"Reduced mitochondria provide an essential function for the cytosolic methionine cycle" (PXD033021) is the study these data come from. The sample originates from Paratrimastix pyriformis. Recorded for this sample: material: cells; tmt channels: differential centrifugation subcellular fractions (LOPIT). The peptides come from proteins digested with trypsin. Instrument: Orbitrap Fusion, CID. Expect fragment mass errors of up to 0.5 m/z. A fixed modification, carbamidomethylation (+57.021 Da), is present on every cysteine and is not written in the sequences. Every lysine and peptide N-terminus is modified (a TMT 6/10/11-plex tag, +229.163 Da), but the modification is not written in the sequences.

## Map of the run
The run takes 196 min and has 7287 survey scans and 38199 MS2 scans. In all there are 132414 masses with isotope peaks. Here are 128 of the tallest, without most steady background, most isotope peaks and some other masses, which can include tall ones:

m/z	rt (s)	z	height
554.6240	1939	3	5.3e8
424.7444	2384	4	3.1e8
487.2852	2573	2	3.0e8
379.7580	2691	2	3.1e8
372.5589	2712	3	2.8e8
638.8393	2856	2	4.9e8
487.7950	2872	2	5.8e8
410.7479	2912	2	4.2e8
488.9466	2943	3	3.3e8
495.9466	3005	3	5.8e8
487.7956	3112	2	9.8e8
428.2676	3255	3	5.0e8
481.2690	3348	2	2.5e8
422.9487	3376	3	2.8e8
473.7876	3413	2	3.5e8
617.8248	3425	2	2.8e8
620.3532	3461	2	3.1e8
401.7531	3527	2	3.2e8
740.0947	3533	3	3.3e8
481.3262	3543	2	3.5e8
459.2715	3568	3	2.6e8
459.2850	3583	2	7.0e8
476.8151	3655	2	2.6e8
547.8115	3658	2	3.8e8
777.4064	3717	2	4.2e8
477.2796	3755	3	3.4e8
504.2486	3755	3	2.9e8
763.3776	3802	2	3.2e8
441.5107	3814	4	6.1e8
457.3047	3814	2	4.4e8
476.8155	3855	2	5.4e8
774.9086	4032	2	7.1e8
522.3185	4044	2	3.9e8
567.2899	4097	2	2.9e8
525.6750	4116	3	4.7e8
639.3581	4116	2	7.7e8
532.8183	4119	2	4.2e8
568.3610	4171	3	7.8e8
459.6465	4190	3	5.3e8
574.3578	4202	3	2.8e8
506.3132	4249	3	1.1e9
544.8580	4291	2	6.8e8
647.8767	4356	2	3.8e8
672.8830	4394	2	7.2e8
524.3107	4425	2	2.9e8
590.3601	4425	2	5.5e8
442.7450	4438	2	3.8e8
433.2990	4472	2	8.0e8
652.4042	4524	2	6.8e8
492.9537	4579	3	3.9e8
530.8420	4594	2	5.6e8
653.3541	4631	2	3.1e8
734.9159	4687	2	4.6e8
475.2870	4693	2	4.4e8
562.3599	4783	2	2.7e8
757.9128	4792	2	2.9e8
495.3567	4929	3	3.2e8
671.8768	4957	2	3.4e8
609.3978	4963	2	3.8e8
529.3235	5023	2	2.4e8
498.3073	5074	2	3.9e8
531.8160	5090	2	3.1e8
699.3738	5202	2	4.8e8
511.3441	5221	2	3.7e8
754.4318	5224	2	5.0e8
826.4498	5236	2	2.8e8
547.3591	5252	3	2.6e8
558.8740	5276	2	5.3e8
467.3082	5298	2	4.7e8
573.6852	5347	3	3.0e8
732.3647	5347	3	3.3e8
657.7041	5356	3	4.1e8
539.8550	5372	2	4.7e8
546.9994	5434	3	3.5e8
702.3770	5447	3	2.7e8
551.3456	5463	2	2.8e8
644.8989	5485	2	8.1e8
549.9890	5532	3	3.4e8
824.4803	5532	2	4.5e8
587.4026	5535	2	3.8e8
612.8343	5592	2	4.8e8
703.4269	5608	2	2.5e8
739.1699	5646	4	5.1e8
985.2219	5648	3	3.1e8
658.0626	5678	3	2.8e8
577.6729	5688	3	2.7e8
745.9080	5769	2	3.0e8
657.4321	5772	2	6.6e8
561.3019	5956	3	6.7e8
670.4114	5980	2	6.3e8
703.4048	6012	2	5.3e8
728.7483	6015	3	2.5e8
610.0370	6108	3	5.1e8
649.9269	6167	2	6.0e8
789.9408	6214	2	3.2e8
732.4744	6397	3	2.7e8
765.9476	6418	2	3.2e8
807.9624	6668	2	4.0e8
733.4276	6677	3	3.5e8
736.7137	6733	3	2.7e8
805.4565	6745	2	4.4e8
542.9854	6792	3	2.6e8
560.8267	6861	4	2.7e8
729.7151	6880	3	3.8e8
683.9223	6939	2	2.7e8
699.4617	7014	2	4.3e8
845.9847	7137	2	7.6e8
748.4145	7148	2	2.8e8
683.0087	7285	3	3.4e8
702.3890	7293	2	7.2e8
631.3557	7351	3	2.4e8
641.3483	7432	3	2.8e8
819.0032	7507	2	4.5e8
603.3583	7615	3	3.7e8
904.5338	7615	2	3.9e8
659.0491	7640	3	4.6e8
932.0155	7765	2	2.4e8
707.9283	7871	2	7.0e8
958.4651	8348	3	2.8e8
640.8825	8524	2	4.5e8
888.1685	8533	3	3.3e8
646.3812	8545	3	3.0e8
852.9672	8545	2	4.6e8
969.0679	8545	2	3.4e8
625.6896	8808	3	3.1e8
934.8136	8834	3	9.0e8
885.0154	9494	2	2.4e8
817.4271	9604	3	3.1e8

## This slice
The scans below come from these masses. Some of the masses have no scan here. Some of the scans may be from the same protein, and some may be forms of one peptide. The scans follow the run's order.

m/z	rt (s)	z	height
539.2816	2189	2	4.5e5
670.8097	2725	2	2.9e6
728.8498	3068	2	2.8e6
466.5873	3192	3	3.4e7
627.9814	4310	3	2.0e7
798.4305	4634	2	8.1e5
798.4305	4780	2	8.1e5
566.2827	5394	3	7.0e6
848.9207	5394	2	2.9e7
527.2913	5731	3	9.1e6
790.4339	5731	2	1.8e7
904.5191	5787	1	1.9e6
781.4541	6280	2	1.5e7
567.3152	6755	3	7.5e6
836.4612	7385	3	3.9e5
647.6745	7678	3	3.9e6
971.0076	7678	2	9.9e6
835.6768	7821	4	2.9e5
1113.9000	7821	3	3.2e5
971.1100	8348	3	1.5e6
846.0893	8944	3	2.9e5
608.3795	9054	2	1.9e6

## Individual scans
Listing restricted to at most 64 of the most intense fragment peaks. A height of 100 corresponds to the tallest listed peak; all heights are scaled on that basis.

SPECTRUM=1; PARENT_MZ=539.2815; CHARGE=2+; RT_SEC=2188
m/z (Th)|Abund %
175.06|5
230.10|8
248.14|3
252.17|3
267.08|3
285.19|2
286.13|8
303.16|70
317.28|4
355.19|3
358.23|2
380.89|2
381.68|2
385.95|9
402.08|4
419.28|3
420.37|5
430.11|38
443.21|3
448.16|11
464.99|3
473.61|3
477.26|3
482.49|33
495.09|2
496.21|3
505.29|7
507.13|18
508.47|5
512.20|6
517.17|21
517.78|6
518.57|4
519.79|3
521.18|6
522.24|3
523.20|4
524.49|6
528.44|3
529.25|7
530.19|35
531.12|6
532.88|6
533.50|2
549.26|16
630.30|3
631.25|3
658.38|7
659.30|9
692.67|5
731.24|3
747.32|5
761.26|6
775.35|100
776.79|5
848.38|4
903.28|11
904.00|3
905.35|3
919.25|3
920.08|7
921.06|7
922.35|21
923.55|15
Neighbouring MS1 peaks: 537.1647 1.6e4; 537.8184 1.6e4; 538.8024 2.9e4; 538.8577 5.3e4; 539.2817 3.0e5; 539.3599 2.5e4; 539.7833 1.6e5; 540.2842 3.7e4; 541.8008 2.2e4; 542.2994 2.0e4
Match: SMTPEQR
Match probability: 60%
From: E3 ubiquitin-protein ligase HERC2 (PAPYR_6903, A0ABQ8UH86), if the peptide is right
Ion assignments: 175.06 is y1; 285.19 is y2-18; 286.13 is y2-17; 303.16 is y2; 317.28 is b1; 430.11 is b2-18; 448.16 is b2; 512.20 is y4-17; 521.18 is a3; 529.25 is y4; 530.19 is precursor-18^2; 549.26 is b3; 630.30 is y5; 747.32 is a5; 761.26 is y6; 775.35 is b5; 903.28 is b6

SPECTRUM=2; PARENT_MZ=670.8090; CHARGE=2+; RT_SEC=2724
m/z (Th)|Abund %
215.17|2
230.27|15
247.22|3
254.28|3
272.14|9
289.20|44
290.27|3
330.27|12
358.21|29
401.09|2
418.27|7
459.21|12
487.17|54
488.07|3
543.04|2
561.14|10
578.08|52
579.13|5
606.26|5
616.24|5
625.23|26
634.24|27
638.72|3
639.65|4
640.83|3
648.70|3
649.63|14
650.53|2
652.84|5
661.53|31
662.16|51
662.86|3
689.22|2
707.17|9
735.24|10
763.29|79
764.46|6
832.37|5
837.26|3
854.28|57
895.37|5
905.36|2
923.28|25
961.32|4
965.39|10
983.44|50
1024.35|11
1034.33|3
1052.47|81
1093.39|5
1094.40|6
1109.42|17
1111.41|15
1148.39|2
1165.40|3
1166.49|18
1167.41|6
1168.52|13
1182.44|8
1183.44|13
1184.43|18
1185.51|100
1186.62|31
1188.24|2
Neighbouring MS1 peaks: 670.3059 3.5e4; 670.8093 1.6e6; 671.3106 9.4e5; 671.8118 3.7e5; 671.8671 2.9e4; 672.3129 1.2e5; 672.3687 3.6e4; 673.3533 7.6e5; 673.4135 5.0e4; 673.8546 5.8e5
Match: QEFECEGGR
Match probability: 99%
From: E3 ubiquitin-protein ligase HERC2 (PAPYR_6903, A0ABQ8UH86)
Ion assignments: 272.14 is y3-17; 289.20 is y3; 330.27 is a1; 358.21 is b1; 401.09 is y4-17; 418.27 is y4; 459.21 is a2; 487.17 is b2; 488.07 is b2 M+1; 561.14 is y5-17; 578.08 is y5; 579.13 is y5 M+1; 606.26 is a3; 616.24 is b3-18; 634.24 is b3; 662.16 is precursor-18^2; 689.22 is y6-18; 707.17 is y6; 763.29 is b4; 764.46 is b4 M+1; 837.26 is y7-17; 854.28 is y7; 895.37 is a5; 905.36 is b5-18; 923.28 is b5; 965.39 is y8-18; 983.44 is y8; 1034.33 is b6-18; 1052.47 is b6; 1109.42 is b7; 1148.39 is b8-18; 1166.49 is b8; 1167.41 is b8 M+1

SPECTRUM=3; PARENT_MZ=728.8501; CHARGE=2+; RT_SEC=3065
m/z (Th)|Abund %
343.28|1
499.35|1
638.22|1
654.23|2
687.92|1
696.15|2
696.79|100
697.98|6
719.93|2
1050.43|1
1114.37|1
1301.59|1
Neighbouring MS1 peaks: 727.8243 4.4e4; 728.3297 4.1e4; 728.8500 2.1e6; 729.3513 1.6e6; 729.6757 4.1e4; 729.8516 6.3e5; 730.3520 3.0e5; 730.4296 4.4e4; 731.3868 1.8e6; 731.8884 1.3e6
Match: LGVCQSCM(ox)TR
Match probability: 60%
From: E3 ubiquitin-protein ligase HERC2 (PAPYR_6903, A0ABQ8UH86), if the peptide is right
Ion assignments: 343.28 is b1; 499.35 is b3; 719.93 is precursor-18^2

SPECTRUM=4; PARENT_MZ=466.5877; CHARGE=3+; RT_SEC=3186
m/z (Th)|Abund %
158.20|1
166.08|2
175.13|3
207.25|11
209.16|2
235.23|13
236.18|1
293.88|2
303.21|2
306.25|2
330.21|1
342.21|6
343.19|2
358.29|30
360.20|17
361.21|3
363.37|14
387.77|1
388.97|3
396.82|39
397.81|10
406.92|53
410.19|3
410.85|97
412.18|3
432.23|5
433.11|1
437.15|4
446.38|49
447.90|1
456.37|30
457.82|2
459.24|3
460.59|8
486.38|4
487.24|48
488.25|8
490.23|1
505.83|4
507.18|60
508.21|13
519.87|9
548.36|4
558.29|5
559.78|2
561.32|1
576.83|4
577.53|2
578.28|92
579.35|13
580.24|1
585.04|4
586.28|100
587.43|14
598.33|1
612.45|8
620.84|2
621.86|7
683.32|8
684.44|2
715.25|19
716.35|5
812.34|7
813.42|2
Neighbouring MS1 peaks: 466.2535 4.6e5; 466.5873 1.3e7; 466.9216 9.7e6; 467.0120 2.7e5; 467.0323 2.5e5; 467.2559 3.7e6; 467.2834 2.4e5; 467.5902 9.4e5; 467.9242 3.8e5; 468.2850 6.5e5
Match: GAEVPHAFGGAR
Match probability: 99%
From: E3 ubiquitin-protein ligase HERC2 (PAPYR_6903, A0ABQ8UH86)
Ion assignments: 175.13 is y1; 358.29 is y7^2 or b2; 360.20 is y4; 361.21 is y4 M+1; 406.92 is y8^2; 410.85 is b6^2; 437.15 is b7-18^2; 446.38 is b7^2; 456.37 is y9^2; 459.24 is a3; 487.24 is b3; 488.25 is b3 M+1; 507.18 is y5; 508.21 is y5 M+1; 519.87 is b8^2; 548.36 is b9^2; 558.29 is a4; 576.83 is b10^2; 578.28 is y6; 579.35 is y6 M+1; 586.28 is b4; 587.43 is b4 M+1; 612.45 is b11^2; 683.32 is b5; 684.44 is b5 M+1; 715.25 is y7; 716.35 is y7 M+1; 812.34 is y8; 813.42 is y8 M+1

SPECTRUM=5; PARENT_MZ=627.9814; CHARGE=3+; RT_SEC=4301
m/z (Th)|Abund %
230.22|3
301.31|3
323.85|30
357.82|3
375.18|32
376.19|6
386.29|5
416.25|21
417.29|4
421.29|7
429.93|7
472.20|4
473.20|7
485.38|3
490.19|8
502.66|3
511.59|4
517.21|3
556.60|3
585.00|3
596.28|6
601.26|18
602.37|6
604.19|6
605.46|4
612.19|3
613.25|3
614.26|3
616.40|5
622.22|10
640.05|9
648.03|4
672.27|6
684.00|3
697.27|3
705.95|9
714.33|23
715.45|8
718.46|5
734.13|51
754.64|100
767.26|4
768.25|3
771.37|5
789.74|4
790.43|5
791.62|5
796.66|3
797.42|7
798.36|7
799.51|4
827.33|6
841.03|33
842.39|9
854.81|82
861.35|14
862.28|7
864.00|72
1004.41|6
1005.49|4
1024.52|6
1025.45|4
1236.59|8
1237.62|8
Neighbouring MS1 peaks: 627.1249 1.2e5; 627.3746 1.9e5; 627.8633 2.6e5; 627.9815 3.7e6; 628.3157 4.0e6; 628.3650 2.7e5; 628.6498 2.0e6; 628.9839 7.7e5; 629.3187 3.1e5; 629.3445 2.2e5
Match: ADGQLFYPDRDAER
Match probability: 99%
From: E3 ubiquitin-protein ligase HERC2 (PAPYR_6903, A0ABQ8UH86)
Ion assignments: 323.85 is y5^2; 375.18 is y3; 376.19 is y3 M+1; 416.25 is b2; 417.29 is b2 M+1; 472.20 is y4-18; 490.19 is y4; 601.26 is b4; 602.37 is b4 M+1; 622.22 is precursor-18^3; 714.33 is b5; 715.45 is b5 M+1; 734.13 is y12^2; 754.64 is b11^2; 854.81 is b13^2; 861.35 is b6; 862.28 is b6 M+1; 1004.41 is y8-17; 1005.49 is y8-17 M+1; 1024.52 is b7; 1025.45 is b7 M+1; 1236.59 is b9

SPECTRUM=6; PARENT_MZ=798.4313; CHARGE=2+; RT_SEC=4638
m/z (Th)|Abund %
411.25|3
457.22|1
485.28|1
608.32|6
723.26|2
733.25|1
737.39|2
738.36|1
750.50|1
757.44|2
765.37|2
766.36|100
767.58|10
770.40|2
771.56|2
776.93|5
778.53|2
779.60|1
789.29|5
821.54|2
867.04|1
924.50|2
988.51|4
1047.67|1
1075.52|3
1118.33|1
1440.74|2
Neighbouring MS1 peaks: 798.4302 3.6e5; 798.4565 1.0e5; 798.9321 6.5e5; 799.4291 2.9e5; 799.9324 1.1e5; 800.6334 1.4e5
Match: SGM(ox)PAALDMTK
Match probability: 90%
From: E3 ubiquitin-protein ligase HERC2 (PAPYR_6903, A0ABQ8UH86)
Ion assignments: 608.32 is y3; 789.29 is precursor-18^2; 988.51 is b8; 1075.52 is y8

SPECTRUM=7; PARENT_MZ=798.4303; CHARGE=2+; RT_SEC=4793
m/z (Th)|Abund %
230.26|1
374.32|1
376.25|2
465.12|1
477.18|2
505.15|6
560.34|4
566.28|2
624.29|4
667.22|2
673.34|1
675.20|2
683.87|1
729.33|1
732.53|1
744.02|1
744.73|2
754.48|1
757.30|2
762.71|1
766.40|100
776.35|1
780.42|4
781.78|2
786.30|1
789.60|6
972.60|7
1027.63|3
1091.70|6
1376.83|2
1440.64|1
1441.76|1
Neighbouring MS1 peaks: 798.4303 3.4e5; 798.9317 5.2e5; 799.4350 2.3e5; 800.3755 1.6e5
Match: SGMPAALDM(ox)TK
Match probability: 99%
From: E3 ubiquitin-protein ligase HERC2 (PAPYR_6903, A0ABQ8UH86)
Ion assignments: 376.25 is y1; 505.15 is b3; 624.29 is y3; 673.34 is b5; 789.60 is precursor-18^2; 972.60 is b8; 1091.70 is y8

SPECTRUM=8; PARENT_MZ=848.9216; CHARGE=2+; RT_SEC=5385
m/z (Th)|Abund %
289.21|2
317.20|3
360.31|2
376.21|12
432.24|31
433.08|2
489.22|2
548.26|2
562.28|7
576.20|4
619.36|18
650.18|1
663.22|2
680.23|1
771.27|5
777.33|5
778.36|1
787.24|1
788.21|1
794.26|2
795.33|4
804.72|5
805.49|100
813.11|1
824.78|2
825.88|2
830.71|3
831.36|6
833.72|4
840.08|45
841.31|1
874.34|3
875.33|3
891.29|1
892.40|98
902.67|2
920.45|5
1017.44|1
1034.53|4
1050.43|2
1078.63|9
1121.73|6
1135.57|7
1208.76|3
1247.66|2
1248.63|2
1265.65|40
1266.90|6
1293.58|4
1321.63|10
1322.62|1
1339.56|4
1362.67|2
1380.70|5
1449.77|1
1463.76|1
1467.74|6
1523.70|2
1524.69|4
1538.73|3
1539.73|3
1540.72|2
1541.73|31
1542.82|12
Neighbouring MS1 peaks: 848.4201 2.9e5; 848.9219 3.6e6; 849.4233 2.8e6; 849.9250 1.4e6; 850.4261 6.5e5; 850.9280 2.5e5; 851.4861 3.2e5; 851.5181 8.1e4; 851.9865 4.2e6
Match: SDGSSNDWGWK
Match probability: 99%
From: E3 ubiquitin-protein ligase HERC2 (PAPYR_6903, A0ABQ8UH86)
Ion assignments: 289.21 is a1; 317.20 is b1; 376.21 is y1; 432.24 is b2; 433.08 is b2 M+1; 489.22 is b3; 562.28 is y2; 576.20 is b4; 619.36 is y3; 663.22 is b5; 777.33 is b6; 778.36 is b6 M+1; 805.49 is y4; 840.08 is precursor-18^2; 874.34 is b7-18; 892.40 is b7; 920.45 is y5; 1034.53 is y6; 1078.63 is b8; 1135.57 is b9; 1247.66 is y9-18; 1265.65 is y9; 1293.58 is a10; 1321.63 is b10; 1322.62 is b10 M+1; 1362.67 is y10-18; 1380.70 is y10

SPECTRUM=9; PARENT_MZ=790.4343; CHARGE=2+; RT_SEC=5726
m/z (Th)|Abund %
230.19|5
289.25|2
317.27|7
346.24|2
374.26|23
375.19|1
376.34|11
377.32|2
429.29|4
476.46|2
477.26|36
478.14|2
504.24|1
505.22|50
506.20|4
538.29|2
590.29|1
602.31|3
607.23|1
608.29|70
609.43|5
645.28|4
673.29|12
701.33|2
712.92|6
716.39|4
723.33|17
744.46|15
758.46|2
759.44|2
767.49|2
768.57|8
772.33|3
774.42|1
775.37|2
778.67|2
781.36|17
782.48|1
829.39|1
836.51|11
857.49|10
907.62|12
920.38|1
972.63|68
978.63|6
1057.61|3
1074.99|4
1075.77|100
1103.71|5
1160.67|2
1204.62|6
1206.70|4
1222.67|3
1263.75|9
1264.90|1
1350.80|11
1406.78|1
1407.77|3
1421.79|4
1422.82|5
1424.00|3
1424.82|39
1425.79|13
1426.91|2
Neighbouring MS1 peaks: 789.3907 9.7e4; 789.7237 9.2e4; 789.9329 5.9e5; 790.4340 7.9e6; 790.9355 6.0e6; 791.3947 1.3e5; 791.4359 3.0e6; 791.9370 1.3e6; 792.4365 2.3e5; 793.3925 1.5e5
Relative to scan 7, the neutral mass is about 15.99 Da lighter. Recurring here: scan 7's b3, b5, b8 and y1. Shifted by that mass: that scan's y3 to 608.29, y8 to 1075.77.
Match: SGMPAALDMTK
Match probability: 99%
From: E3 ubiquitin-protein ligase HERC2 (PAPYR_6903, A0ABQ8UH86)
Ion assignments: 289.25 is a1; 317.27 is b1; 346.24 is a2; 374.26 is b2; 375.19 is b2 M+1; 376.34 is y1; 377.32 is y1 M+1; 477.26 is a3 or y2; 505.22 is b3; 506.20 is b3 M+1; 602.31 is b4; 608.29 is y3; 609.43 is y3 M+1; 673.29 is b5; 716.39 is a6; 723.33 is y4; 744.46 is b6; 781.36 is precursor-18^2; 836.51 is y5; 857.49 is b7; 907.62 is y6; 972.63 is b8; 978.63 is y7; 1057.61 is y8-18; 1075.77 is y8; 1103.71 is b9; 1204.62 is b10; 1206.70 is y9; 1263.75 is y10; 1264.90 is y10 M+1

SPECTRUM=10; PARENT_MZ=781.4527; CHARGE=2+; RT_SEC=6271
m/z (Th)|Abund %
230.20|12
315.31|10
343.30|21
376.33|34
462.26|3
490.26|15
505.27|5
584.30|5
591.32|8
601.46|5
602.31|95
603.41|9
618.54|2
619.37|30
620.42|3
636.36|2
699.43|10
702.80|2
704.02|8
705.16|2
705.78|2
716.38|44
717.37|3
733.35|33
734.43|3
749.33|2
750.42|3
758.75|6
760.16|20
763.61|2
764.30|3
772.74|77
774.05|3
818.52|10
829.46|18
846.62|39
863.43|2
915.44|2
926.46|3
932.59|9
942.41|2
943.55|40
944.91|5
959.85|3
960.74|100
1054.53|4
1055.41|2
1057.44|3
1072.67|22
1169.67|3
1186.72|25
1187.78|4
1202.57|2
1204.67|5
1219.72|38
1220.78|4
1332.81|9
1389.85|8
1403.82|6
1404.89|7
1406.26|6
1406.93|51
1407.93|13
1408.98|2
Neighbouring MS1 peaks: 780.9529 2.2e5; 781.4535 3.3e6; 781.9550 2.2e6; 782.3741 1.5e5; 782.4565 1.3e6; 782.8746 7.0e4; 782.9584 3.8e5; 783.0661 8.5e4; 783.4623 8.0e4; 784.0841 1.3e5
Match: LFENLNPEK
Match probability: 99%
From: E3 ubiquitin-protein ligase HERC2 (PAPYR_6903, A0ABQ8UH86)
Ion assignments: 315.31 is a1; 343.30 is b1; 376.33 is y1; 462.26 is a2; 490.26 is b2; 505.27 is y2; 584.30 is y3-18; 591.32 is a3; 601.46 is b3-18; 602.31 is y3; 603.41 is y3 M+1; 619.37 is b3; 620.42 is b3 M+1; 699.43 is y4-17; 716.38 is y4; 717.37 is y4 M+1; 733.35 is b4; 734.43 is b4 M+1; 772.74 is precursor-18^2; 818.52 is a5; 829.46 is y5 or b5-17; 846.62 is b5; 926.46 is y6-17; 932.59 is a6; 942.41 is b6-18; 943.55 is y6; 960.74 is b6; 1054.53 is y7-18; 1055.41 is y7-18 M+1; 1057.44 is b7; 1072.67 is y7; 1169.67 is b8-17; 1186.72 is b8; 1187.78 is b8 M+1; 1202.57 is y8-17; 1219.72 is y8; 1220.78 is y8 M+1

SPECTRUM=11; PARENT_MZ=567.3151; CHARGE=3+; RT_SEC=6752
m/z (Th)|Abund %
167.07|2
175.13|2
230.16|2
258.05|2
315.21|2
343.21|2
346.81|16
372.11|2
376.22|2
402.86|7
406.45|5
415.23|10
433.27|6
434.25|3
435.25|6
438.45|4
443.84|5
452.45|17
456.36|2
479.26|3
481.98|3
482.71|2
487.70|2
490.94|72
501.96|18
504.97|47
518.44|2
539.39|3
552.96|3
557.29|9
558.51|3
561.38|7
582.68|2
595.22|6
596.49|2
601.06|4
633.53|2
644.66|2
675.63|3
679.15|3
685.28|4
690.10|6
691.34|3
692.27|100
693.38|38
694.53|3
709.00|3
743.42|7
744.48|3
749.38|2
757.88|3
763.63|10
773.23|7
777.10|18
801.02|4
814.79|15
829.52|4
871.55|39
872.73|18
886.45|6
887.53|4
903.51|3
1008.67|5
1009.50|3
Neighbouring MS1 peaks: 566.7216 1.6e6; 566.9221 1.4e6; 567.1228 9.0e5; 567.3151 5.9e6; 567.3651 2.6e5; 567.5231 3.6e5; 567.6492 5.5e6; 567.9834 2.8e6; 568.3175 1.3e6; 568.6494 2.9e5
Match: LLTWAGHPCLFR
Match probability: 99%
From: E3 ubiquitin-protein ligase HERC2 (PAPYR_6903, A0ABQ8UH86)
Ion assignments: 175.13 is y1; 343.21 is b1; 346.81 is y5^2; 415.23 is y6^2; 435.25 is y3; 443.84 is y7^2; 456.36 is b2; 479.26 is y8^2; 504.97 is b7^2; 539.39 is b3-18; 557.29 is b3; 595.22 is y4; 690.10 is b10^2; 692.27 is y5; 693.38 is y5 M+1; 743.42 is b4; 744.48 is b4 M+1; 763.63 is b11^2; 829.52 is y6; 871.55 is b6; 872.73 is b6 M+1; 886.45 is y7; 887.53 is y7 M+1; 1008.67 is b7; 1009.50 is b7 M+1

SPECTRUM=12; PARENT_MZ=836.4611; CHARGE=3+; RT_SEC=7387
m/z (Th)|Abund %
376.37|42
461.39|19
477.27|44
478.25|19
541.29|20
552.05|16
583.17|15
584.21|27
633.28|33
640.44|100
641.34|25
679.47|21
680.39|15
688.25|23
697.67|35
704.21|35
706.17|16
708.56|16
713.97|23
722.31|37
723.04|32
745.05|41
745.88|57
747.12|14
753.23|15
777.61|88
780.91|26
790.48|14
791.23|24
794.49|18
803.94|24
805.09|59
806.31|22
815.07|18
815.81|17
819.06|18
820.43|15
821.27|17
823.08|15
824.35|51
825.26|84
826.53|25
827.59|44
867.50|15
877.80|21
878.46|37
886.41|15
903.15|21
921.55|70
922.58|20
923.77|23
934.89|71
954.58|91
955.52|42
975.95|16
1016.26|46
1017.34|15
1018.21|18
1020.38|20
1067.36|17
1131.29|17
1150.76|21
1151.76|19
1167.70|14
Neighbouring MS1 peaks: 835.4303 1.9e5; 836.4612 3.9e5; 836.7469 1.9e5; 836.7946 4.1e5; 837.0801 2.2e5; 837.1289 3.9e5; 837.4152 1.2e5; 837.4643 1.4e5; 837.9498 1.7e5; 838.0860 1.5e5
Match: QLLLEQPVEM(ox)CPALYTK
Match probability: 99%
From: E3 ubiquitin-protein ligase HERC2 (PAPYR_6903, A0ABQ8UH86)
Ion assignments: 376.37 is y1; 461.39 is y6^2; 477.27 is y2; 478.25 is y2 M+1; 541.29 is y7^2; 584.21 is b3; 640.44 is y3 or b9^2; 679.47 is y9^2 or b4-18; 697.67 is b4; 713.97 is b10^2; 777.61 is y11^2; 824.35 is y5; 826.53 is b5; 921.55 is y6; 922.58 is y6 M+1; 934.89 is b14^2; 954.58 is b6; 955.52 is b6 M+1; 1016.26 is b15^2; 1150.76 is b8; 1151.76 is b8 M+1

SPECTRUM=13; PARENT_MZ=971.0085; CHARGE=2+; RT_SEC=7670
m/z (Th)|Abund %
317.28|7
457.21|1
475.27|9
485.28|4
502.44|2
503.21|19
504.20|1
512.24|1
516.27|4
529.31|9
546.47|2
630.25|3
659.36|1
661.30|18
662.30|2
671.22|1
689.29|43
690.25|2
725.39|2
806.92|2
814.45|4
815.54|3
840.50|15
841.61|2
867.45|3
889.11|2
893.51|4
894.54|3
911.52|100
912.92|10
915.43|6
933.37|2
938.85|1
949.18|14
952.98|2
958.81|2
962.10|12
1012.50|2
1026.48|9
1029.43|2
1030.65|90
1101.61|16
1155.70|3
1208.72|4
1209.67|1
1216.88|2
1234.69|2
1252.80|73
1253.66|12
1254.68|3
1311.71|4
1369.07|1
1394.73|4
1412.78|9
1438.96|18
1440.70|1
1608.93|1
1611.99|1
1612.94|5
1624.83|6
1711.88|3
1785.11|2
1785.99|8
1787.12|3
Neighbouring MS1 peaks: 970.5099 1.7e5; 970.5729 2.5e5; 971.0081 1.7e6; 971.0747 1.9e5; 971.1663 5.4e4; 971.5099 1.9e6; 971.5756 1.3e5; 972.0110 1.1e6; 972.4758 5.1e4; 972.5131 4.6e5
Match: SWWPEDAPLTPVTGR
Match probability: 99%
From: E3 ubiquitin-protein ligase HERC2 (PAPYR_6903, A0ABQ8UH86)
Ion assignments: 317.28 is b1; 475.27 is a2; 485.28 is b2-18; 503.21 is b2; 504.20 is b2 M+1; 529.31 is y5; 630.25 is y6; 661.30 is a3; 689.29 is b3; 690.25 is b3 M+1; 840.50 is y8; 841.61 is y8 M+1; 893.51 is y9-18; 911.52 is y9; 915.43 is b5; 962.10 is precursor-18^2; 1026.48 is y10; 1030.65 is b6; 1101.61 is b7; 1155.70 is y11; 1252.80 is y12; 1253.66 is y12 M+1; 1311.71 is b9; 1394.73 is b10-18; 1412.78 is b10; 1438.96 is y13; 1624.83 is y14

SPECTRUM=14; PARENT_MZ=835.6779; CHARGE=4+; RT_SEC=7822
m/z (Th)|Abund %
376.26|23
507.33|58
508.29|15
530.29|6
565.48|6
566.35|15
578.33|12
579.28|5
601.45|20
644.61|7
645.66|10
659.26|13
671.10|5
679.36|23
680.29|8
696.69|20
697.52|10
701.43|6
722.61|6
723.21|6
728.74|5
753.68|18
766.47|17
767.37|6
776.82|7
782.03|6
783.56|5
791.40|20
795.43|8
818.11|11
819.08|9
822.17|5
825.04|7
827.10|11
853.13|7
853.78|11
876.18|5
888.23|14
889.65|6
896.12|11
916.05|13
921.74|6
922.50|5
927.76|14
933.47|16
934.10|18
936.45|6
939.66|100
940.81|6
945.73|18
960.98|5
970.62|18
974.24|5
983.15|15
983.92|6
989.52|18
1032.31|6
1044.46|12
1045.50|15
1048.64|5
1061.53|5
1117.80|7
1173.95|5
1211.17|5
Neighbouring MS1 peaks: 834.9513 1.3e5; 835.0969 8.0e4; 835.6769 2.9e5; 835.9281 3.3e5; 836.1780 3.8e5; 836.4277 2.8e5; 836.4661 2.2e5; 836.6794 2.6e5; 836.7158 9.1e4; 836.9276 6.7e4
Match: LM(ox)SPANEAAASSSSGVNTQAILDEATAMK
Match probability: 90%
From: E3 ubiquitin-protein ligase HERC2 (PAPYR_6903, A0ABQ8UH86)
Ion assignments: 376.26 is y1; 507.33 is y2; 508.29 is y2 M+1; 578.33 is y3; 579.28 is y3 M+1; 679.36 is y4; 680.29 is y4 M+1; 766.47 is b14-18^2; 818.11 is y13^2; 853.78 is b16^2; 896.12 is y15^2; 939.66 is y16^2; 960.98 is b18^2; 970.62 is b7-18; 983.15 is y17^2

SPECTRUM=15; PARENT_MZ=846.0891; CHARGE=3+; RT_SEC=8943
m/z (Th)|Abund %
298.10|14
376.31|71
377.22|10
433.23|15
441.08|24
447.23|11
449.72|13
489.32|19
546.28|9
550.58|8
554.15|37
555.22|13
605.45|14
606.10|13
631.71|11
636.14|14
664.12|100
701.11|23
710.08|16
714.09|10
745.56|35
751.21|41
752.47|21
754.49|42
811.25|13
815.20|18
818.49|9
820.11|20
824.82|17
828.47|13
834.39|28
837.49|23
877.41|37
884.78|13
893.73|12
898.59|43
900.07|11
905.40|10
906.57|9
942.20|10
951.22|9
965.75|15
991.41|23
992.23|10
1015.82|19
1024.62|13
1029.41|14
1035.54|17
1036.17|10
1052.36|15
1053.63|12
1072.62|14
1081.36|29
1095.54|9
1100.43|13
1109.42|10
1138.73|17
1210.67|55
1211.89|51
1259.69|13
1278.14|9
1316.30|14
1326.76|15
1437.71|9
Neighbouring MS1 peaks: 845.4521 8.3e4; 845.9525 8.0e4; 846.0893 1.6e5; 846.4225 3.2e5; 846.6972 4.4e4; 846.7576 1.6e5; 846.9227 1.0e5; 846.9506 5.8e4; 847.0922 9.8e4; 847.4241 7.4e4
Match: PFTQDSFGTPEAMFDM(ox)LK
Match probability: 98%
From: E3 ubiquitin-protein ligase HERC2 (PAPYR_6903, A0ABQ8UH86)
Ion assignments: 376.31 is y1; 377.22 is y1 M+1; 489.32 is y2; 606.10 is b9^2; 664.12 is y9^2; 710.08 is b11-18^2; 745.56 is b12-18^2; 751.21 is y4; 754.49 is b12^2; 818.49 is b5; 820.11 is b13^2; 893.73 is b14^2; 898.59 is y5; 905.40 is b6; 942.20 is b15-18^2; 951.22 is b15^2; 1024.62 is b16^2 or a7; 1029.41 is y6; 1035.54 is b7-17; 1052.36 is b7; 1081.36 is b17^2; 1100.43 is y7; 1109.42 is b8; 1210.67 is b9; 1326.76 is y9

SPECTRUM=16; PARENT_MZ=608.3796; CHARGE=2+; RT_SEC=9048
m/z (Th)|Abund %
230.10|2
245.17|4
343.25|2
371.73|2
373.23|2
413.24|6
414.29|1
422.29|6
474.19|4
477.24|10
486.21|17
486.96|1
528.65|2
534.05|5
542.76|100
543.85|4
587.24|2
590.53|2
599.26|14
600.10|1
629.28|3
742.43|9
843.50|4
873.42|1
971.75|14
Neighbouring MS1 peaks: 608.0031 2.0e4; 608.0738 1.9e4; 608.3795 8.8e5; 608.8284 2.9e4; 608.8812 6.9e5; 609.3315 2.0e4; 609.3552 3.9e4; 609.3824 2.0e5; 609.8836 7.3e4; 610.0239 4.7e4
Match: LAGSALTQLL
Match probability: 99%
From: E3 ubiquitin-protein ligase HERC2 (PAPYR_6903, A0ABQ8UH86)
Ion assignments: 245.17 is y2; 343.25 is b1; 373.23 is y3; 474.19 is y4; 599.26 is precursor-18^2; 629.28 is b5; 742.43 is b6; 843.50 is b7; 971.75 is b8

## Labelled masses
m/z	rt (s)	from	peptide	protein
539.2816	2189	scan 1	SMTPEQR (uncertain)	E3 ubiquitin-protein ligase HERC2 (A0ABQ8UH86), if the peptide is right
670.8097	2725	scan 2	QEFECEGGR	E3 ubiquitin-protein ligase HERC2 (A0ABQ8UH86)
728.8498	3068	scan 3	LGVCQSCM(ox)TR (uncertain)	E3 ubiquitin-protein ligase HERC2 (A0ABQ8UH86), if the peptide is right
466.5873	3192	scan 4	GAEVPHAFGGAR	E3 ubiquitin-protein ligase HERC2 (A0ABQ8UH86)
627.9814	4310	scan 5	ADGQLFYPDRDAER	E3 ubiquitin-protein ligase HERC2 (A0ABQ8UH86)
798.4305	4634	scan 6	SGM(ox)PAALDMTK	E3 ubiquitin-protein ligase HERC2 (A0ABQ8UH86)
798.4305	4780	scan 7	SGMPAALDM(ox)TK	E3 ubiquitin-protein ligase HERC2 (A0ABQ8UH86)
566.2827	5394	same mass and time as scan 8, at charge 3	SDGSSNDWGWK	E3 ubiquitin-protein ligase HERC2 (A0ABQ8UH86)
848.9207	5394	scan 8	SDGSSNDWGWK	E3 ubiquitin-protein ligase HERC2 (A0ABQ8UH86)
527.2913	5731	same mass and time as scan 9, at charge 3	SGMPAALDMTK	E3 ubiquitin-protein ligase HERC2 (A0ABQ8UH86)
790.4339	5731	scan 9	SGMPAALDMTK	E3 ubiquitin-protein ligase HERC2 (A0ABQ8UH86)
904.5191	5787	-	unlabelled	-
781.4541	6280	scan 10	LFENLNPEK	E3 ubiquitin-protein ligase HERC2 (A0ABQ8UH86)
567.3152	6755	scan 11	LLTWAGHPCLFR	E3 ubiquitin-protein ligase HERC2 (A0ABQ8UH86)
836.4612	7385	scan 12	QLLLEQPVEM(ox)CPALYTK	E3 ubiquitin-protein ligase HERC2 (A0ABQ8UH86)
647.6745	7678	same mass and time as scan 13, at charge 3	SWWPEDAPLTPVTGR	E3 ubiquitin-protein ligase HERC2 (A0ABQ8UH86)
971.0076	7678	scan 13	SWWPEDAPLTPVTGR	E3 ubiquitin-protein ligase HERC2 (A0ABQ8UH86)
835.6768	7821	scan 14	LM(ox)SPANEAAASSSSGVNTQAILDEATAMK	E3 ubiquitin-protein ligase HERC2 (A0ABQ8UH86)
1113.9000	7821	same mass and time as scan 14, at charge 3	LM(ox)SPANEAAASSSSGVNTQAILDEATAMK	E3 ubiquitin-protein ligase HERC2 (A0ABQ8UH86)
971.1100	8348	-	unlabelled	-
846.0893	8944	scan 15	PFTQDSFGTPEAMFDM(ox)LK	E3 ubiquitin-protein ligase HERC2 (A0ABQ8UH86)
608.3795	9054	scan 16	LAGSALTQLL	E3 ubiquitin-protein ligase HERC2 (A0ABQ8UH86)

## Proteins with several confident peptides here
- Scans 2, 4, 5, 6, 7, 8, 9, 10, 11, 12, 13, 14, 15 and 16: 12 peptides of E3 ubiquitin-protein ligase HERC2 (PAPYR_6903, A0ABQ8UH86). These scans cover residues 2347-2360, 2495-2509, 2535-2546, 2549-2566, 2716-2727, 2771-2799, 2818-2827, 2835-2852, 3048-3058, 3141-3151 and 3191-3207 of its 4214 residues. Scans 1 and 3 may belong here too.